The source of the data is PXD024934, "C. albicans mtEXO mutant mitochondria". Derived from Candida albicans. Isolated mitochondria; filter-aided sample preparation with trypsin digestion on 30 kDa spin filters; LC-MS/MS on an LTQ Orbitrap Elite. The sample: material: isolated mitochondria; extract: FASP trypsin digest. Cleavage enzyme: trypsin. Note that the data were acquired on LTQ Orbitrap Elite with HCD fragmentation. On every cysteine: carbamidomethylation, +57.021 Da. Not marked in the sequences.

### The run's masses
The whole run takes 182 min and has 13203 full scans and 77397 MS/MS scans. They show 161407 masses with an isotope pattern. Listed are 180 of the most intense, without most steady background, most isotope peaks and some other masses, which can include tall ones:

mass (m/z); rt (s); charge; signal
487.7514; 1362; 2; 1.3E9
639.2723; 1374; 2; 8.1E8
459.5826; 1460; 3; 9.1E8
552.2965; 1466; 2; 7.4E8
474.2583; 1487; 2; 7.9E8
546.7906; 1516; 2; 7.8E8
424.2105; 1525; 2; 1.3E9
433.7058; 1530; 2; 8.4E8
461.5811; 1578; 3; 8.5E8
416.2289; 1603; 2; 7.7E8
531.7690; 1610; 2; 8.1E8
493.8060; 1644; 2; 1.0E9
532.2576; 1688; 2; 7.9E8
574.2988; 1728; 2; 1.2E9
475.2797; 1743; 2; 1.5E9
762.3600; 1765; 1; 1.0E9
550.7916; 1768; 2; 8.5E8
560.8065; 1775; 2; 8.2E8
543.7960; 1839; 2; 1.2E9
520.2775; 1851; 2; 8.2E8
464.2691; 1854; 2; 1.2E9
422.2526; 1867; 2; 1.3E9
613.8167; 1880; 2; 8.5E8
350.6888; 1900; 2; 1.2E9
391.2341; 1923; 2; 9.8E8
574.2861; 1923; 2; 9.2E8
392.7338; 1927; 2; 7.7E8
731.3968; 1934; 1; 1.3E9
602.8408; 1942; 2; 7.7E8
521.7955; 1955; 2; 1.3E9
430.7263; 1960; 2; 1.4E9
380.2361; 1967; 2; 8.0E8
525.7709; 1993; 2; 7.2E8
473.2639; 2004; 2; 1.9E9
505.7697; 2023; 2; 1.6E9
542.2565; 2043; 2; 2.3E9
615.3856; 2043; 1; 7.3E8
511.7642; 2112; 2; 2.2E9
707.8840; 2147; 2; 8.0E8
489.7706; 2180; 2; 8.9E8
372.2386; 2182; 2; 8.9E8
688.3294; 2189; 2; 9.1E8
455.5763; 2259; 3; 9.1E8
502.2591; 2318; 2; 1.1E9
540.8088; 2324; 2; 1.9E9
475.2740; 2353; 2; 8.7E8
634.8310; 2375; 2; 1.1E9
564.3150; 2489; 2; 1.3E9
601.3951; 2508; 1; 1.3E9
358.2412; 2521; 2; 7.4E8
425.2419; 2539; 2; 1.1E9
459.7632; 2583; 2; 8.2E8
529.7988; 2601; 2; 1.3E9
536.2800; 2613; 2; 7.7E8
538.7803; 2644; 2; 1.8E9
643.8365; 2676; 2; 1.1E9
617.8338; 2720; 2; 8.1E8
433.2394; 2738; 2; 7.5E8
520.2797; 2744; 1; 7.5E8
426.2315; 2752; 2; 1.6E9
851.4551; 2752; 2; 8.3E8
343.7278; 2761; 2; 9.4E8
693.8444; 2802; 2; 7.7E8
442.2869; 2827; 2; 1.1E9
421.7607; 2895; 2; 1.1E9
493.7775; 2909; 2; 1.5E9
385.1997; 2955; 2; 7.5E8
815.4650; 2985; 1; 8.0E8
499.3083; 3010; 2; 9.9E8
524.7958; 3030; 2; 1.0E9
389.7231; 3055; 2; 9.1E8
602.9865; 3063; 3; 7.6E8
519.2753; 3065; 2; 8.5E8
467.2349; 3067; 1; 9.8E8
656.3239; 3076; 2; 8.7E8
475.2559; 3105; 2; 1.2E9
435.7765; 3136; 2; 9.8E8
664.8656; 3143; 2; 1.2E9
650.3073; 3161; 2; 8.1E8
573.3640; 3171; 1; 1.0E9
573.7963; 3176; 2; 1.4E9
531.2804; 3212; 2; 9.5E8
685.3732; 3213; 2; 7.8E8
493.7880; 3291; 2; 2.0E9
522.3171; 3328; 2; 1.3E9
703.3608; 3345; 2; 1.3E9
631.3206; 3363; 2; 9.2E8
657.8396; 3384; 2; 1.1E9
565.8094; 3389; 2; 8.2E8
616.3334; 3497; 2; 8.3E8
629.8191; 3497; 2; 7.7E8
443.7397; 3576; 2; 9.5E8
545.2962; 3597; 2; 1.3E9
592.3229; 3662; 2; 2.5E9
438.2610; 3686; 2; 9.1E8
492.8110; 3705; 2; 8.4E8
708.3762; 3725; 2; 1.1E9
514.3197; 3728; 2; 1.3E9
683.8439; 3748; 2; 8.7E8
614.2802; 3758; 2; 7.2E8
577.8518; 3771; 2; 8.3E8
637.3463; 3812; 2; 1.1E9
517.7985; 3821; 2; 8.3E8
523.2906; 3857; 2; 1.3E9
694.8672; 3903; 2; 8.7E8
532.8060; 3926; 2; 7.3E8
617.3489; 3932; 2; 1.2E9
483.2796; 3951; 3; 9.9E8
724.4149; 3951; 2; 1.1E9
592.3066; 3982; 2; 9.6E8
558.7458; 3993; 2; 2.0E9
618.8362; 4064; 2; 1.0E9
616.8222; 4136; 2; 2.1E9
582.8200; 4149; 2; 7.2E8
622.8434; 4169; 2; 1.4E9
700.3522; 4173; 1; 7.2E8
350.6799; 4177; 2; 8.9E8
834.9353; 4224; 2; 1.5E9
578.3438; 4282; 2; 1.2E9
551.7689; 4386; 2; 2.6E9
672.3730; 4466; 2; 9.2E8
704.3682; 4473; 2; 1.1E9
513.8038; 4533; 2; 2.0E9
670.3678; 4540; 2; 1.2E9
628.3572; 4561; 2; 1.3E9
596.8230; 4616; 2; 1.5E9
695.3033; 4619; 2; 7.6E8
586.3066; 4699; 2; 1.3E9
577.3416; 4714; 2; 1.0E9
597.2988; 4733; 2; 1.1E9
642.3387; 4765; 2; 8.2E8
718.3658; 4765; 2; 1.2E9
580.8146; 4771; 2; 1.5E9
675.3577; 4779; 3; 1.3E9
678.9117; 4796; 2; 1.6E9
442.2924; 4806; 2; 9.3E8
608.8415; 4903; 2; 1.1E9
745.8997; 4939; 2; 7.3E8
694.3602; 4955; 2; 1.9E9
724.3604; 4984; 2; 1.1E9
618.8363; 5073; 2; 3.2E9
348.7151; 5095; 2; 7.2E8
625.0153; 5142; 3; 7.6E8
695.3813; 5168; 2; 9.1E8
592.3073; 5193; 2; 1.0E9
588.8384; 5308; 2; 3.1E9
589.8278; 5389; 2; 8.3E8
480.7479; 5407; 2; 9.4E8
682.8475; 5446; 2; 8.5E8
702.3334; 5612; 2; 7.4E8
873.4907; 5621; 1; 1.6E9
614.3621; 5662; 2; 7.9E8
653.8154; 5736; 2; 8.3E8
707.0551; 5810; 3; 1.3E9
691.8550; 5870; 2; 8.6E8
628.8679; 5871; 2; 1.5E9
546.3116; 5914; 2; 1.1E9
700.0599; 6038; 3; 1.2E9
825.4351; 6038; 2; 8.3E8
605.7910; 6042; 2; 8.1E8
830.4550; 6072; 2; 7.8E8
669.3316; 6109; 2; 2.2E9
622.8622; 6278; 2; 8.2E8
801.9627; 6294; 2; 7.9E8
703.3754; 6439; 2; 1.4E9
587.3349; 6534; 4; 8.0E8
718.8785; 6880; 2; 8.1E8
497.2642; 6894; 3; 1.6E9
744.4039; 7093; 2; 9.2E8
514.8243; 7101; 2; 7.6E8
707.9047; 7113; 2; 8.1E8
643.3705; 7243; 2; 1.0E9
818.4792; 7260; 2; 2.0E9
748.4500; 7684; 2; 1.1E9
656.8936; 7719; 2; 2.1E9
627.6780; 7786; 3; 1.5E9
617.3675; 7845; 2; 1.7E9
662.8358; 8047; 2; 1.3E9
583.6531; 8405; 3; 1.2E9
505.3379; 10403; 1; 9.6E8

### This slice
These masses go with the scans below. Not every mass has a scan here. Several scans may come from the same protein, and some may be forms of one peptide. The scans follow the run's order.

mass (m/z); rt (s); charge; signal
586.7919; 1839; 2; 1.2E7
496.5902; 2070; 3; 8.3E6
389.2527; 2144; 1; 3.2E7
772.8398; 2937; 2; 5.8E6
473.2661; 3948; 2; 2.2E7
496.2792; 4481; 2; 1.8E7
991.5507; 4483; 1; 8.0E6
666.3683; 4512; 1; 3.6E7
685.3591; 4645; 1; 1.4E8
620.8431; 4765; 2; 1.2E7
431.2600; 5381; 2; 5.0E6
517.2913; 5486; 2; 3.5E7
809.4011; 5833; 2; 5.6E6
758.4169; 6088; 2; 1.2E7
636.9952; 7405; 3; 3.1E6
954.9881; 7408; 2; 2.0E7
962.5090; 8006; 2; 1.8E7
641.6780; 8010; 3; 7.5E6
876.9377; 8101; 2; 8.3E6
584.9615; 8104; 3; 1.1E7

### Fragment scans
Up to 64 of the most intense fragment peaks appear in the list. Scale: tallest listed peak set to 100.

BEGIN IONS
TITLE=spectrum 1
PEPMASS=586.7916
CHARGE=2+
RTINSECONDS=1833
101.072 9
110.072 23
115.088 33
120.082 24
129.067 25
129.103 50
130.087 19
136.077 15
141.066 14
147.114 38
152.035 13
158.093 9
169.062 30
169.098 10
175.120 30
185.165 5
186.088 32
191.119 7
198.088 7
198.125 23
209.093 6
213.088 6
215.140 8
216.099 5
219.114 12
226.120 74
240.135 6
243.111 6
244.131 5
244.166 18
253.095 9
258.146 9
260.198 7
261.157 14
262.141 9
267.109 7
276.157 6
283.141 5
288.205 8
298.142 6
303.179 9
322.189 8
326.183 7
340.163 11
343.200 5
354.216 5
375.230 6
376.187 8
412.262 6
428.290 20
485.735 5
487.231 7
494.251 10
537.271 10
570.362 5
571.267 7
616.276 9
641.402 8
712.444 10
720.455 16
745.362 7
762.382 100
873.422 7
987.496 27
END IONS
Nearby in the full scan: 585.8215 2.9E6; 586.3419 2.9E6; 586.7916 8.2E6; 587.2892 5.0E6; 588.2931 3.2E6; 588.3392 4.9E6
Rank 1: GQPQPQNFEK (almost certain, 99%)
Protein: rRNA methyltransferase 1, mitochondrial (CAALFM_C204820WA, A0A1D8PHA0)
Ions assigned: 101.07 (imm. Q) | 120.08 (imm. F) | 129.10 (y1-H2O) | 130.09 (y1-NH3) | 147.11 (y1) | 158.09 (a2) | 169.06 (b2-NH3) | 186.09 (b2) | 258.15 (y2-H2O) | 276.16 (y2) | 283.14 (b3) | 340.16 (int PQN) | 485.74 (y8-NH3 2+) | 487.23 (int PQNF) | 494.25 (y8 2+) | 537.27 (y4) | 616.28 (int PQNFE) | 745.36 (y6-NH3) | 762.38 (y6) | 873.42 (y7-NH3) | 987.50 (y8)
Another precursor seems to contribute: AGGGGSAAAAAPAIK, 2+, precursor 585.32. Ions: 129.07 (b2) | 243.11 (b4) | 260.20 (y2) | 428.29 (y4) | 570.36 (y6) | 641.40 (y7) | 712.44 (y8)

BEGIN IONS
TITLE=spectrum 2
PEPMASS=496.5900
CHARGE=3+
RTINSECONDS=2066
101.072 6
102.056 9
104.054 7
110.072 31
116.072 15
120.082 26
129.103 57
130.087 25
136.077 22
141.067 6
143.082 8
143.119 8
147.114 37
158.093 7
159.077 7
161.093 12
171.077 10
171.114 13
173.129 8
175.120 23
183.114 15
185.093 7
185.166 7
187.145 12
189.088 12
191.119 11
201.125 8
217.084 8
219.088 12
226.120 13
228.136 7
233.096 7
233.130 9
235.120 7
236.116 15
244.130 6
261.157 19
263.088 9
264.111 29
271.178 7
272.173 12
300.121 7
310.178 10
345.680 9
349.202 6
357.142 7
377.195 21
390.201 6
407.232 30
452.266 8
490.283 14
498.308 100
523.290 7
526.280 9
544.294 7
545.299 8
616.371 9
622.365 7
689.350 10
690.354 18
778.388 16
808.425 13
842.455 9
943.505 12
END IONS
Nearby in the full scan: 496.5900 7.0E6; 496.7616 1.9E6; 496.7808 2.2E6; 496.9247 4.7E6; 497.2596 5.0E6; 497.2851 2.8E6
Rank 1: LGGTDTTAQVHPYK (almost certain, 99%)
Protein: FAD dependent oxidoreductase domain-containing protein (CAALFM_C110840CA, A0A1D8PEZ9)
Ions assigned: 101.07 (imm. Q) | 110.07 (imm. H) | 129.10 (y1-H2O) | 130.09 (y1-NH3) | 136.08 (imm. Y) | 143.12 (a2) | 147.11 (y1) | 171.11 (b2) | 228.14 (b3) | 310.18 (y2) | 390.20 (y3-NH3) | 407.23 (y3) | 526.28 (y4-H2O) | 544.29 (y4) | 842.46 (y7) | 943.51 (y8)

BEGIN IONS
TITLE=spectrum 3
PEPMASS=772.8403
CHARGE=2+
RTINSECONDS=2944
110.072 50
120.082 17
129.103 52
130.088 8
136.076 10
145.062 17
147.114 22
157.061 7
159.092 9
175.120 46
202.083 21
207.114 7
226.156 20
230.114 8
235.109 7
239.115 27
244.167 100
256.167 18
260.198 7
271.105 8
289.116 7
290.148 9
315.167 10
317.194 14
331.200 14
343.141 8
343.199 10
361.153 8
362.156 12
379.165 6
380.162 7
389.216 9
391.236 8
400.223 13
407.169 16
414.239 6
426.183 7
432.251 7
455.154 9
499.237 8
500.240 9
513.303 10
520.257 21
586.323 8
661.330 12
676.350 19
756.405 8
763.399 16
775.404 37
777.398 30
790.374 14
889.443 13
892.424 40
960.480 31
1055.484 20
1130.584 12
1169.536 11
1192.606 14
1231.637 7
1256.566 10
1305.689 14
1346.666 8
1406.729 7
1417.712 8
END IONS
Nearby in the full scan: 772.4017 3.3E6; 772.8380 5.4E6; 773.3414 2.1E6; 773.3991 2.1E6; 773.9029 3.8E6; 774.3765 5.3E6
Rank 1: SGGSSNYDTGVMVDR (almost certain, 99%)
Protein: rRNA methyltransferase 1, mitochondrial (CAALFM_C204820WA, A0A1D8PHA0)
Ions assigned: 136.08 (imm. Y) | 145.06 (b2) | 175.12 (y1) | 202.08 (b3) | 271.11 (b4-H2O) | 289.12 (b4) | 290.15 (y2) | 389.22 (y3) | 520.26 (y4) | 676.35 (y6) | 777.40 (y7) | 892.42 (y8) | 1055.48 (y9) | 1169.54 (y10) | 1256.57 (y11)

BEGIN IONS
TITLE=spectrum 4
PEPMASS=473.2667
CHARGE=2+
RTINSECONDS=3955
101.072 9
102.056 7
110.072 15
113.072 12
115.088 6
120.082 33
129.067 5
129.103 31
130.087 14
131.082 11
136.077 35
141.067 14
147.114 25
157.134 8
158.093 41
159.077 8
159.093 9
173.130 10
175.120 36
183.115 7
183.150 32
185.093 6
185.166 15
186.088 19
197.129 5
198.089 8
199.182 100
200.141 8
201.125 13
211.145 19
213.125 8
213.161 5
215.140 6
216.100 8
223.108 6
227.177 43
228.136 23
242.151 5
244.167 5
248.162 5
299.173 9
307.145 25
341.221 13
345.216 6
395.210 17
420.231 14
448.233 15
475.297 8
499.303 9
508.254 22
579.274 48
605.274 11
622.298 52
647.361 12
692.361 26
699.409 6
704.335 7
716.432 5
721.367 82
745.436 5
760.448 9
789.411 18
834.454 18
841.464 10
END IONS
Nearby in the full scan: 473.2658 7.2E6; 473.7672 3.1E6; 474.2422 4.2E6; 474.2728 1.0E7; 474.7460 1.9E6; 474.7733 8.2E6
Rank 1: NALNILCK (almost certain, 99%)
Protein: rRNA methyltransferase 1, mitochondrial (CAALFM_C204820WA, A0A1D8PHA0)
Ions assigned: 129.10 (y1-H2O) | 130.09 (y1-NH3) | 147.11 (y1) | 158.09 (a2) | 186.09 (b2) | 299.17 (b3) | 307.15 (y2) | 395.21 (b4-H2O) | 420.23 (y3) | 647.36 (y5) | 760.45 (y6)

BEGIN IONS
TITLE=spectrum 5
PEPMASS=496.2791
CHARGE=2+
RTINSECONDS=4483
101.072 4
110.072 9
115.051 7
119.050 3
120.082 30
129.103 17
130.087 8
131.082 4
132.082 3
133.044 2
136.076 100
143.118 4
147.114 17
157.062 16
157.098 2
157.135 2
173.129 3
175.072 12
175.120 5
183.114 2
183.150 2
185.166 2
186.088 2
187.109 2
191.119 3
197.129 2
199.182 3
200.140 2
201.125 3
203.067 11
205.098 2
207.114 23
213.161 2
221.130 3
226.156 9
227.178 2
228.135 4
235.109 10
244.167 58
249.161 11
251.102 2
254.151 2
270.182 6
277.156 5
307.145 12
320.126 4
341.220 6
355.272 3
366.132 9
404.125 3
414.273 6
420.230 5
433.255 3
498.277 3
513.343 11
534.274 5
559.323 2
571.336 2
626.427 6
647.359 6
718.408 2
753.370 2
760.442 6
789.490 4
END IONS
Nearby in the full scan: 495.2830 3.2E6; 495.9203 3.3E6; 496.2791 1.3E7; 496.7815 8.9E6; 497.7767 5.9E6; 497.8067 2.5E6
Rank 1: SDYLVGIPK (almost certain, 99%)
Protein: rRNA methyltransferase 1, mitochondrial (CAALFM_C204820WA, A0A1D8PHA0)
Ions assigned: 129.10 (y1-H2O) | 130.09 (y1-NH3) | 136.08 (imm. Y) | 147.11 (y1) | 157.10 (int VG) | 175.07 (a2) | 185.17 (int LV-CO) | 203.07 (b2) | 213.16 (int LV) | 226.16 (y2-H2O) | 244.17 (y2) | 249.16 (int YL-CO) | 270.18 (int LVG) | 277.16 (int YL) | 366.13 (b3) | 414.27 (y4) | 513.34 (y5) | 626.43 (y6) | 789.49 (y7)

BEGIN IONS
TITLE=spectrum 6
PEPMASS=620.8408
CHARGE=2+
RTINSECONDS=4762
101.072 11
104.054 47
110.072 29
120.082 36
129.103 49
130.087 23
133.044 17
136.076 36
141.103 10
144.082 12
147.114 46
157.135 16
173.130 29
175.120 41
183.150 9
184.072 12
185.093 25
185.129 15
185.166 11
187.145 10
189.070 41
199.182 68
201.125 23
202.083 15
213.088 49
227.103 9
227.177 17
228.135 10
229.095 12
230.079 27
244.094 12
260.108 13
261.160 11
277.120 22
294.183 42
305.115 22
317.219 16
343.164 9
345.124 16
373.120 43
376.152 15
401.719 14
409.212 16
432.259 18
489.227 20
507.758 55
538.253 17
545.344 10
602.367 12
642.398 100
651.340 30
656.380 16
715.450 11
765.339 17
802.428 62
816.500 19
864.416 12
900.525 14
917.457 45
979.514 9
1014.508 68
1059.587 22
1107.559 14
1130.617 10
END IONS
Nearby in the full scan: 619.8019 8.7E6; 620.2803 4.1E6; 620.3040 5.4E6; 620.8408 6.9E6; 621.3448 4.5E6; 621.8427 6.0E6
Rank 1: ILPDCPISGLR (almost certain, 99%)
Protein: FAD dependent oxidoreductase domain-containing protein (CAALFM_C110840CA, A0A1D8PEZ9)
Ions assigned: 133.04 (imm. C(cam)) | 175.12 (y1) | 199.18 (a2) | 227.18 (b2) | 373.12 (int PDC) | 401.72 (y7 2+) | 432.26 (y4) | 507.76 (y9 2+) | 545.34 (y5) | 642.40 (y6) | 802.43 (y7) | 917.46 (y8) | 1014.51 (y9)
Another precursor seems to contribute: MGANNVIEDFK, 2+, precursor 619.30. Ions: 147.11 (y1) | 189.07 (b2) | 260.11 (b3) | 294.18 (y2) | 409.21 (y3) | 538.25 (y4) | 651.34 (y5)

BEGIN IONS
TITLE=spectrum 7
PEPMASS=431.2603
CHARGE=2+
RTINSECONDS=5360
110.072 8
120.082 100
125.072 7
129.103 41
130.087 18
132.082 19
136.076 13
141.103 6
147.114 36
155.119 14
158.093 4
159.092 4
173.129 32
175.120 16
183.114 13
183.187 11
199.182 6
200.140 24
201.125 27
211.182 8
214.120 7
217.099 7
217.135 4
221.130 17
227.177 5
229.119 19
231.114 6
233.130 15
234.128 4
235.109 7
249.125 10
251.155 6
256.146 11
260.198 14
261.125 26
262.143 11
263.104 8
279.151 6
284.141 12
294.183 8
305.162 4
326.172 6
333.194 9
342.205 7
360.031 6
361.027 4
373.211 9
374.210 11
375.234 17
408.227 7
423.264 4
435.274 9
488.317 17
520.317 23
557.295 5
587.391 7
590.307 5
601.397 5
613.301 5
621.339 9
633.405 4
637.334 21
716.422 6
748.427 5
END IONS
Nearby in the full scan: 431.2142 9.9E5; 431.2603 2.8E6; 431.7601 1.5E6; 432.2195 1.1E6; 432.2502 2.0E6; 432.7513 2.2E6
Rank 1: LDIPYIK (almost certain, 99%)
Protein: rRNA methyltransferase 1, mitochondrial (CAALFM_C204820WA, A0A1D8PHA0)
Ions assigned: 129.10 (y1-H2O) | 130.09 (y1-NH3) | 136.08 (imm. Y) | 147.11 (y1) | 201.13 (a2) | 229.12 (b2) | 260.20 (y2) | 326.17 (int DIP) | 342.21 (b3) | 374.21 (int IPY) | 423.26 (y3) | 520.32 (y4) | 633.41 (y5) | 748.43 (y6)

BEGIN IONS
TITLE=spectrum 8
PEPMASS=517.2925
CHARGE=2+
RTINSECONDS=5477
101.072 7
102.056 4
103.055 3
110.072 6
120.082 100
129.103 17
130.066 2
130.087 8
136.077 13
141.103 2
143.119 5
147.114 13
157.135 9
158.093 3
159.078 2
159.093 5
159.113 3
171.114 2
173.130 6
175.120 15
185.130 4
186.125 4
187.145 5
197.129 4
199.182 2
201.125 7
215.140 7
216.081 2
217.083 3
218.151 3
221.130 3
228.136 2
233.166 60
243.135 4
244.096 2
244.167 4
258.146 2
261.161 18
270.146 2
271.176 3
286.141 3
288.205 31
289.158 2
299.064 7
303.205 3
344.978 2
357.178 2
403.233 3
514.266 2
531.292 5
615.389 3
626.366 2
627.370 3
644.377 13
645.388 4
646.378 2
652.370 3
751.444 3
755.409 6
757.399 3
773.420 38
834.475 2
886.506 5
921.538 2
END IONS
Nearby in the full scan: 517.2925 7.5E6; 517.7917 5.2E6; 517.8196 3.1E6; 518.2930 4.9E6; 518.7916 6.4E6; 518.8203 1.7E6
Rank 1: FIELQDLR (almost certain, 99%)
Protein: rRNA methyltransferase 1, mitochondrial (CAALFM_C204820WA, A0A1D8PHA0)
Ions assigned: 101.07 (imm. Q) | 102.06 (imm. E) | 120.08 (imm. F) | 158.09 (y1-NH3) | 175.12 (y1) | 215.14 (int IE-CO) | 233.17 (a2) | 243.14 (int IE) | 244.10 (int QD) | 261.16 (b2) | 271.18 (y2-NH3) | 288.21 (y2) | 357.18 (int LQD) | 403.23 (y3) | 514.27 (y4-NH3) | 531.29 (y4) | 626.37 (y5-H2O) | 644.38 (y5) | 755.41 (y6-H2O) | 773.42 (y6) | 886.51 (y7)

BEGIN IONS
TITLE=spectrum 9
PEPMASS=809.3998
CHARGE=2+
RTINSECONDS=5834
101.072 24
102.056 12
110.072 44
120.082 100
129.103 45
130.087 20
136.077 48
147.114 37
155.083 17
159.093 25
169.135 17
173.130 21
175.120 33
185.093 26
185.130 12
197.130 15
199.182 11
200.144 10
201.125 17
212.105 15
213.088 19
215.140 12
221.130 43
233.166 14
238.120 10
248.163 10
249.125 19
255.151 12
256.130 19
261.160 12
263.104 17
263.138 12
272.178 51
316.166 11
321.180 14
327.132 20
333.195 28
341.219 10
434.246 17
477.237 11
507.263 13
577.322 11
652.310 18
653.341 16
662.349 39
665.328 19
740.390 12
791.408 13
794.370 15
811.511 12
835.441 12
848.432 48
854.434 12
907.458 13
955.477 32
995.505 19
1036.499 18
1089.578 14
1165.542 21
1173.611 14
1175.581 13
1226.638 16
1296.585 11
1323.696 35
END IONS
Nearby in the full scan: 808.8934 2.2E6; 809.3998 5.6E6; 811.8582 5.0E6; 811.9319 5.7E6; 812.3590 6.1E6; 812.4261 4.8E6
Rank 1: TGPYSYISPEIYAR with an M+1 precursor (less likely, 15%); alternatively KNTVYEATYTNASR (less likely, 10%)
More than one sequence is compatible with the scan.
Protein: FAD dependent oxidoreductase domain-containing protein (CAALFM_C110840CA, A0A1D8PEZ9), if the peptide is right
Ions assigned under the best match: 102.06 (imm. E) | 136.08 (imm. Y) | 175.12 (y1) | 238.12 (b3-H2O) | 256.13 (b3) | 835.44 (y7)

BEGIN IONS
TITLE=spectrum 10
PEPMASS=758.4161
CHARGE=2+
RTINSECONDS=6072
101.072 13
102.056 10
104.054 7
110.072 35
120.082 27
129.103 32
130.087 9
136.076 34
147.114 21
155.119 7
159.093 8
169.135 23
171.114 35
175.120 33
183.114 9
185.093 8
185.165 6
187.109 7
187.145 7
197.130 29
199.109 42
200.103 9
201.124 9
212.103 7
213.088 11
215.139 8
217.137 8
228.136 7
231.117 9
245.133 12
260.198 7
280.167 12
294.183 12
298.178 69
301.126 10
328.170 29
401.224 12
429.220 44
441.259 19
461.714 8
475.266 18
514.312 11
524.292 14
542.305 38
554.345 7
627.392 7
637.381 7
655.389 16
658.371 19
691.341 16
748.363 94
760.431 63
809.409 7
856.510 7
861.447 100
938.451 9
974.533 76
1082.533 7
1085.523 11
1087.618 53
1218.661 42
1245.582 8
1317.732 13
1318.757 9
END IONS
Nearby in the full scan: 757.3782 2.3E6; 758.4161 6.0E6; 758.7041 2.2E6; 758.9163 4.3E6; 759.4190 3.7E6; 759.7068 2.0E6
Rank 1: TPVMLIIGSEGSGVR (almost certain, 99%)
Protein: rRNA methyltransferase 1, mitochondrial (CAALFM_C204820WA, A0A1D8PHA0)
Ions assigned: 102.06 (imm. E) | 104.05 (imm. M) | 169.14 (int PV-CO) | 171.11 (a2) | 175.12 (y1) | 197.13 (int PV) | 199.11 (b2) | 217.14 (int ML-CO) | 231.12 (int VM) | 245.13 (int ML) | 280.17 (b3-H2O) | 298.18 (b3) | 328.17 (int PVM) | 401.22 (a4) | 429.22 (b4) | 441.26 (int PVML) | 475.27 (y5) | 514.31 (a5) | 524.29 (b5-H2O) | 542.31 (b5) | 554.35 (int PVMLI) | 627.39 (a6) | 637.38 (b6-H2O) | 655.39 (b6) | 691.34 (y7) | 748.36 (y8) | 861.45 (y9) | 974.53 (y10) | 1087.62 (y11) | 1218.66 (y12) | 1317.73 (y13)

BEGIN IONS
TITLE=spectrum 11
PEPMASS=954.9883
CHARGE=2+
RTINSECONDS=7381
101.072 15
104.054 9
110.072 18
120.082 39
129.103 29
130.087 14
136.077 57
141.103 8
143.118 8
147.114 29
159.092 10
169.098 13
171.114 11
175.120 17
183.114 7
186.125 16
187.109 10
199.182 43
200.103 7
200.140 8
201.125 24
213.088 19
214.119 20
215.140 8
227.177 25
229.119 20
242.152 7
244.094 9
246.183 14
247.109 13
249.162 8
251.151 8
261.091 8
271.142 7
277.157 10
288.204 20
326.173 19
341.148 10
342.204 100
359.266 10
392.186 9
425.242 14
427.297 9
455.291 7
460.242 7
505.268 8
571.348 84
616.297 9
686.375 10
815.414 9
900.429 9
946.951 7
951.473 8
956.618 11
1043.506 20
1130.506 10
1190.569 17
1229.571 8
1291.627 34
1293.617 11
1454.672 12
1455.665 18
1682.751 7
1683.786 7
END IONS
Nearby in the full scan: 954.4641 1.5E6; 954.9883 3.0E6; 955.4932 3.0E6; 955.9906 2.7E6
Rank 1: ILDLYTFNNEDPDIVK (almost certain, 99%)
Protein: rRNA methyltransferase 1, mitochondrial (CAALFM_C204820WA, A0A1D8PHA0)
Ions assigned: 120.08 (imm. F) | 129.10 (y1-H2O) | 130.09 (y1-NH3) | 136.08 (imm. Y) | 147.11 (y1) | 199.18 (a2) | 201.13 (int LD-CO) | 213.09 (int DP) | 227.18 (b2) | 229.12 (int LD) | 244.09 (int NE) | 246.18 (y2) | 249.16 (int LY-CO) | 277.16 (int LY) | 326.17 (int PDI) | 342.20 (b3) | 359.27 (y3) | 392.19 (int DLY) | 425.24 (int PDIV) | 427.30 (a4) | 455.29 (b4) | 505.27 (int LDLY) | 571.35 (y5) | 686.38 (y6) | 815.41 (y7) | 1043.51 (y9) | 1190.57 (y10) | 1291.63 (y11) | 1454.67 (y12) | 1455.67 (y12 13C)

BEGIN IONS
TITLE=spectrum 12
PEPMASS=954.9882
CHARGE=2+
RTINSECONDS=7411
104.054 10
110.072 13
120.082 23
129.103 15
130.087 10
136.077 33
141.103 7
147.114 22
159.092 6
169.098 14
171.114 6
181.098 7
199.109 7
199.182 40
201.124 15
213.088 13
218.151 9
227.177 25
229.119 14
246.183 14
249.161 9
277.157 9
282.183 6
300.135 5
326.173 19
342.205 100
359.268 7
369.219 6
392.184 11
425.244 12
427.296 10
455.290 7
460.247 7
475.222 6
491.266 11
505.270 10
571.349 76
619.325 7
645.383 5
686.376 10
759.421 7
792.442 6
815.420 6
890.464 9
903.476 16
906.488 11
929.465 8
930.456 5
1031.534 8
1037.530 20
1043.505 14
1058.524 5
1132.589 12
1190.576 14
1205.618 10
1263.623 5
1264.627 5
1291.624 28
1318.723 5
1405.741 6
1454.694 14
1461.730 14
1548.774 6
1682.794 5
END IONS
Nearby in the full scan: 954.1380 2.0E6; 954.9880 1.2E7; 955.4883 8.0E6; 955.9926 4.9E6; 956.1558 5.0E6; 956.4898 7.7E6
The same precursor as scan 11. Recurring here: that scan's y3, y5, y6, y7, y9, y10, y11 and y12.
Rank 1: ILDLYTFNNEDPDIVK (almost certain, 99%)
Protein: rRNA methyltransferase 1, mitochondrial (CAALFM_C204820WA, A0A1D8PHA0)
Ions assigned: 120.08 (imm. F) | 129.10 (y1-H2O) | 130.09 (y1-NH3) | 136.08 (imm. Y) | 147.11 (y1) | 199.18 (a2) | 201.12 (int LD-CO) | 213.09 (int DP) | 227.18 (b2) | 229.12 (int LD) | 246.18 (y2) | 249.16 (int LY-CO) | 277.16 (int LY) | 326.17 (int PDI) | 342.21 (b3) | 359.27 (y3) | 392.18 (int DLY) | 425.24 (int PDIV) | 427.30 (a4) | 455.29 (b4) | 505.27 (int LDLY) | 571.35 (y5) | 686.38 (y6) | 815.42 (y7) | 929.47 (y8) | 1043.51 (y9) | 1190.58 (y10) | 1291.62 (y11) | 1454.69 (y12) | 1682.79 (y14)

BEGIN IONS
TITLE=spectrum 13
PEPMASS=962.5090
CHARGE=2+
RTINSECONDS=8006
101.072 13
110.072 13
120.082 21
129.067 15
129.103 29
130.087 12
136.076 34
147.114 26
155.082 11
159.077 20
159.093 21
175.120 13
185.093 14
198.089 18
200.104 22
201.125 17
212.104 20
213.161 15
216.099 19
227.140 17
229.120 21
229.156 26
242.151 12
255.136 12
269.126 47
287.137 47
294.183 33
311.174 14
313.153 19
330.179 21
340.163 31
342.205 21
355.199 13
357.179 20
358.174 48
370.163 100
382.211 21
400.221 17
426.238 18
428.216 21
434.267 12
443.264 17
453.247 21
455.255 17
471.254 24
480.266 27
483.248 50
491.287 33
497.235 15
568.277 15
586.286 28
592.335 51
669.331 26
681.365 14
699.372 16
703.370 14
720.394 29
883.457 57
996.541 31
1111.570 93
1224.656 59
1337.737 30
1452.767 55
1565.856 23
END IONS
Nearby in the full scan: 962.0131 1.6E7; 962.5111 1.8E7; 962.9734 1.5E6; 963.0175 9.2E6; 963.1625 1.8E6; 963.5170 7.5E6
Rank 1: ASAGALDLIDIYQTGSSLK with an M+1 precursor (almost certain, 99%)
Protein: rRNA methyltransferase 1, mitochondrial (CAALFM_C204820WA, A0A1D8PHA0)
Ions assigned: 101.07 (imm. Q) | 129.07 (int AG) | 129.10 (y1-H2O) | 130.09 (y1-NH3) | 136.08 (imm. Y) | 147.11 (y1) | 159.08 (b2) | 198.09 (int SAG-H2O) | 200.10 (int AGA) | 201.13 (int SL) | 212.10 (b3-H2O) | 216.10 (int SAG) | 229.12 (int LD) | 242.15 (int GAL) | 269.13 (b4-H2O) | 287.14 (b4) | 330.18 (a5) | 340.16 (b5-H2O) | 342.21 (int LDL) | 357.18 (int GALD) | 358.17 (b5) | 434.27 (y4) | 443.26 (a6) | 453.25 (b6-H2O) | 471.25 (b6) | 491.29 (y5) | 568.28 (b7-H2O) | 586.29 (b7) | 592.34 (y6) | 681.37 (b8-H2O) | 699.37 (b8) | 703.37 (y7-NH3) | 720.39 (y7) | 883.46 (y8) | 996.54 (y9) | 1111.57 (y10) | 1224.66 (y11) | 1337.74 (y12) | 1452.77 (y13) | 1565.86 (y14)

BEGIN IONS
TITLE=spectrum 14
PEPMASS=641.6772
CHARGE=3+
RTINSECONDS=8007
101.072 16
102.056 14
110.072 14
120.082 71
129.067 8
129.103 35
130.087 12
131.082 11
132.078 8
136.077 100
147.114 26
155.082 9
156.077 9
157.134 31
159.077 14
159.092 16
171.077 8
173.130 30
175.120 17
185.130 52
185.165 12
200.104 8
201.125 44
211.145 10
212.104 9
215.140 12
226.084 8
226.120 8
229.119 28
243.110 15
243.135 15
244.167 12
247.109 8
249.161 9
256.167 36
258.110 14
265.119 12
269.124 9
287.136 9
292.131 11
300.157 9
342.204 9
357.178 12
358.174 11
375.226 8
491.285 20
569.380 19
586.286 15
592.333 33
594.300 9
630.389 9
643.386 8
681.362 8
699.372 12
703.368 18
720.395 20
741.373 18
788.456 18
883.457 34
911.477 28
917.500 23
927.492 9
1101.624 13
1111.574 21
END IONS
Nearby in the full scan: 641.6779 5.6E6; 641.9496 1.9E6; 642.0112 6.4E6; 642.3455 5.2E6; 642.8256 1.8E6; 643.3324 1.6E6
Rank 1: ASAGALDLIDIYQTGSSLK (almost certain, 99%)
Protein: rRNA methyltransferase 1, mitochondrial (CAALFM_C204820WA, A0A1D8PHA0)
Ions assigned: 101.07 (imm. Q) | 129.10 (y1-H2O) | 130.09 (y1-NH3) | 131.08 (a2) | 136.08 (imm. Y) | 147.11 (y1) | 159.08 (b2) | 200.10 (int AGA) | 212.10 (b3-H2O) | 269.12 (b4-H2O) | 287.14 (b4) | 300.16 (int ALD) | 342.20 (int LDL) | 357.18 (int GALD) | 358.17 (b5) | 491.29 (y5) | 586.29 (b7) | 592.33 (y6) | 681.36 (b8-H2O) | 699.37 (b8) | 703.37 (y7-NH3) | 720.40 (y7) | 883.46 (y8) | 927.49 (b10) | 1111.57 (y10)

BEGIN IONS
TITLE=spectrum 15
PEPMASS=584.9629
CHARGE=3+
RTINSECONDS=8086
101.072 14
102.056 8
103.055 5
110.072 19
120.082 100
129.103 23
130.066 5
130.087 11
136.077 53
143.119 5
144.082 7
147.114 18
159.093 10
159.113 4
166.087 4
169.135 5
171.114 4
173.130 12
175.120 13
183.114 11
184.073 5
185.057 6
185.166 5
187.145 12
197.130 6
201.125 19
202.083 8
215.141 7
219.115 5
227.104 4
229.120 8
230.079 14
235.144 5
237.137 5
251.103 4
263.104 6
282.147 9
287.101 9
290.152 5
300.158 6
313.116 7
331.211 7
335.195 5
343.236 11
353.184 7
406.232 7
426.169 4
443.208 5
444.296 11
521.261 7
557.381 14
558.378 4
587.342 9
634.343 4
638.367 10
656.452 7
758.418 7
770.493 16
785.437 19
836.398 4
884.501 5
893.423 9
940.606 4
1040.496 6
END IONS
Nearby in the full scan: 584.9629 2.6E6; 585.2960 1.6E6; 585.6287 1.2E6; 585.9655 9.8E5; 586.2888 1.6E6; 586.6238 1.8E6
Rank 1: NDTIFDYVFGTHPVK (highly likely, 90%)
Protein: rRNA methyltransferase 1, mitochondrial (CAALFM_C204820WA, A0A1D8PHA0)
Ions assigned: 110.07 (imm. H) | 120.08 (imm. F) | 129.10 (y1-H2O) | 130.09 (y1-NH3) | 136.08 (imm. Y) | 147.11 (y1) | 169.14 (int PV-CO) | 187.15 (int TI-CO) | 197.13 (int PV) | 202.08 (a2) | 215.14 (int TI) | 230.08 (b2) | 263.10 (int FD) | 313.12 (b3-H2O) | 343.24 (y3) | 426.17 (int FDY) | 443.21 (int FGTH) | 638.37 (y6) | 785.44 (y7) | 884.50 (y8)

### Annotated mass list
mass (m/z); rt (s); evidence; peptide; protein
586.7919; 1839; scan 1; GQPQPQNFEK; rRNA methyltransferase 1, mitochondrial (A0A1D8PHA0)
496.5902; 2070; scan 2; LGGTDTTAQVHPYK; FAD dependent oxidoreductase domain-containing protein (A0A1D8PEZ9)
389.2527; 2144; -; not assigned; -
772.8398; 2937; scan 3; SGGSSNYDTGVMVDR; rRNA methyltransferase 1, mitochondrial (A0A1D8PHA0)
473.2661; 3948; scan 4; NALNILCK; rRNA methyltransferase 1, mitochondrial (A0A1D8PHA0)
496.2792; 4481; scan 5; SDYLVGIPK; rRNA methyltransferase 1, mitochondrial (A0A1D8PHA0)
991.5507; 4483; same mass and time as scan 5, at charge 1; SDYLVGIPK; rRNA methyltransferase 1, mitochondrial (A0A1D8PHA0)
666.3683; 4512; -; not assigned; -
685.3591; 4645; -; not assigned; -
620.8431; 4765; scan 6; ILPDCPISGLR; FAD dependent oxidoreductase domain-containing protein (A0A1D8PEZ9)
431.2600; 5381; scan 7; LDIPYIK; rRNA methyltransferase 1, mitochondrial (A0A1D8PHA0)
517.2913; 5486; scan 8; FIELQDLR; rRNA methyltransferase 1, mitochondrial (A0A1D8PHA0)
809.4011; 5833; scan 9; TGPYSYISPEIYAR with an M+1 precursor (only a guess); FAD dependent oxidoreductase domain-containing protein (A0A1D8PEZ9), if the peptide is right
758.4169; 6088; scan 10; TPVMLIIGSEGSGVR; rRNA methyltransferase 1, mitochondrial (A0A1D8PHA0)
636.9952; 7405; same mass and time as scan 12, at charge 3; ILDLYTFNNEDPDIVK; rRNA methyltransferase 1, mitochondrial (A0A1D8PHA0)
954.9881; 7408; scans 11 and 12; ILDLYTFNNEDPDIVK; rRNA methyltransferase 1, mitochondrial (A0A1D8PHA0)
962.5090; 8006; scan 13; ASAGALDLIDIYQTGSSLK with an M+1 precursor; rRNA methyltransferase 1, mitochondrial (A0A1D8PHA0)
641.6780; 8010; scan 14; ASAGALDLIDIYQTGSSLK; rRNA methyltransferase 1, mitochondrial (A0A1D8PHA0)
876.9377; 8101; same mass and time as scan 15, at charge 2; NDTIFDYVFGTHPVK; rRNA methyltransferase 1, mitochondrial (A0A1D8PHA0)
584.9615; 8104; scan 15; NDTIFDYVFGTHPVK; rRNA methyltransferase 1, mitochondrial (A0A1D8PHA0)

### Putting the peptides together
- Scans 1, 3, 4, 5, 7, 8, 10, 11, 12, 13, 14 and 15: 10 peptides of rRNA methyltransferase 1, mitochondrial (CAALFM_C204820WA, A0A1D8PHA0). These scans cover residues 40-49, 135-164, 174-189, 206-213, 227-233, 329-347, 403-410, 416-430 and 437-445 of its 471 residues.
- Scans 2 and 6: 2 peptides of FAD dependent oxidoreductase domain-containing protein (CAALFM_C110840CA, A0A1D8PEZ9). These scans cover residues 211-224 and 298-308 of its 496 residues. Scan 9 may belong here too.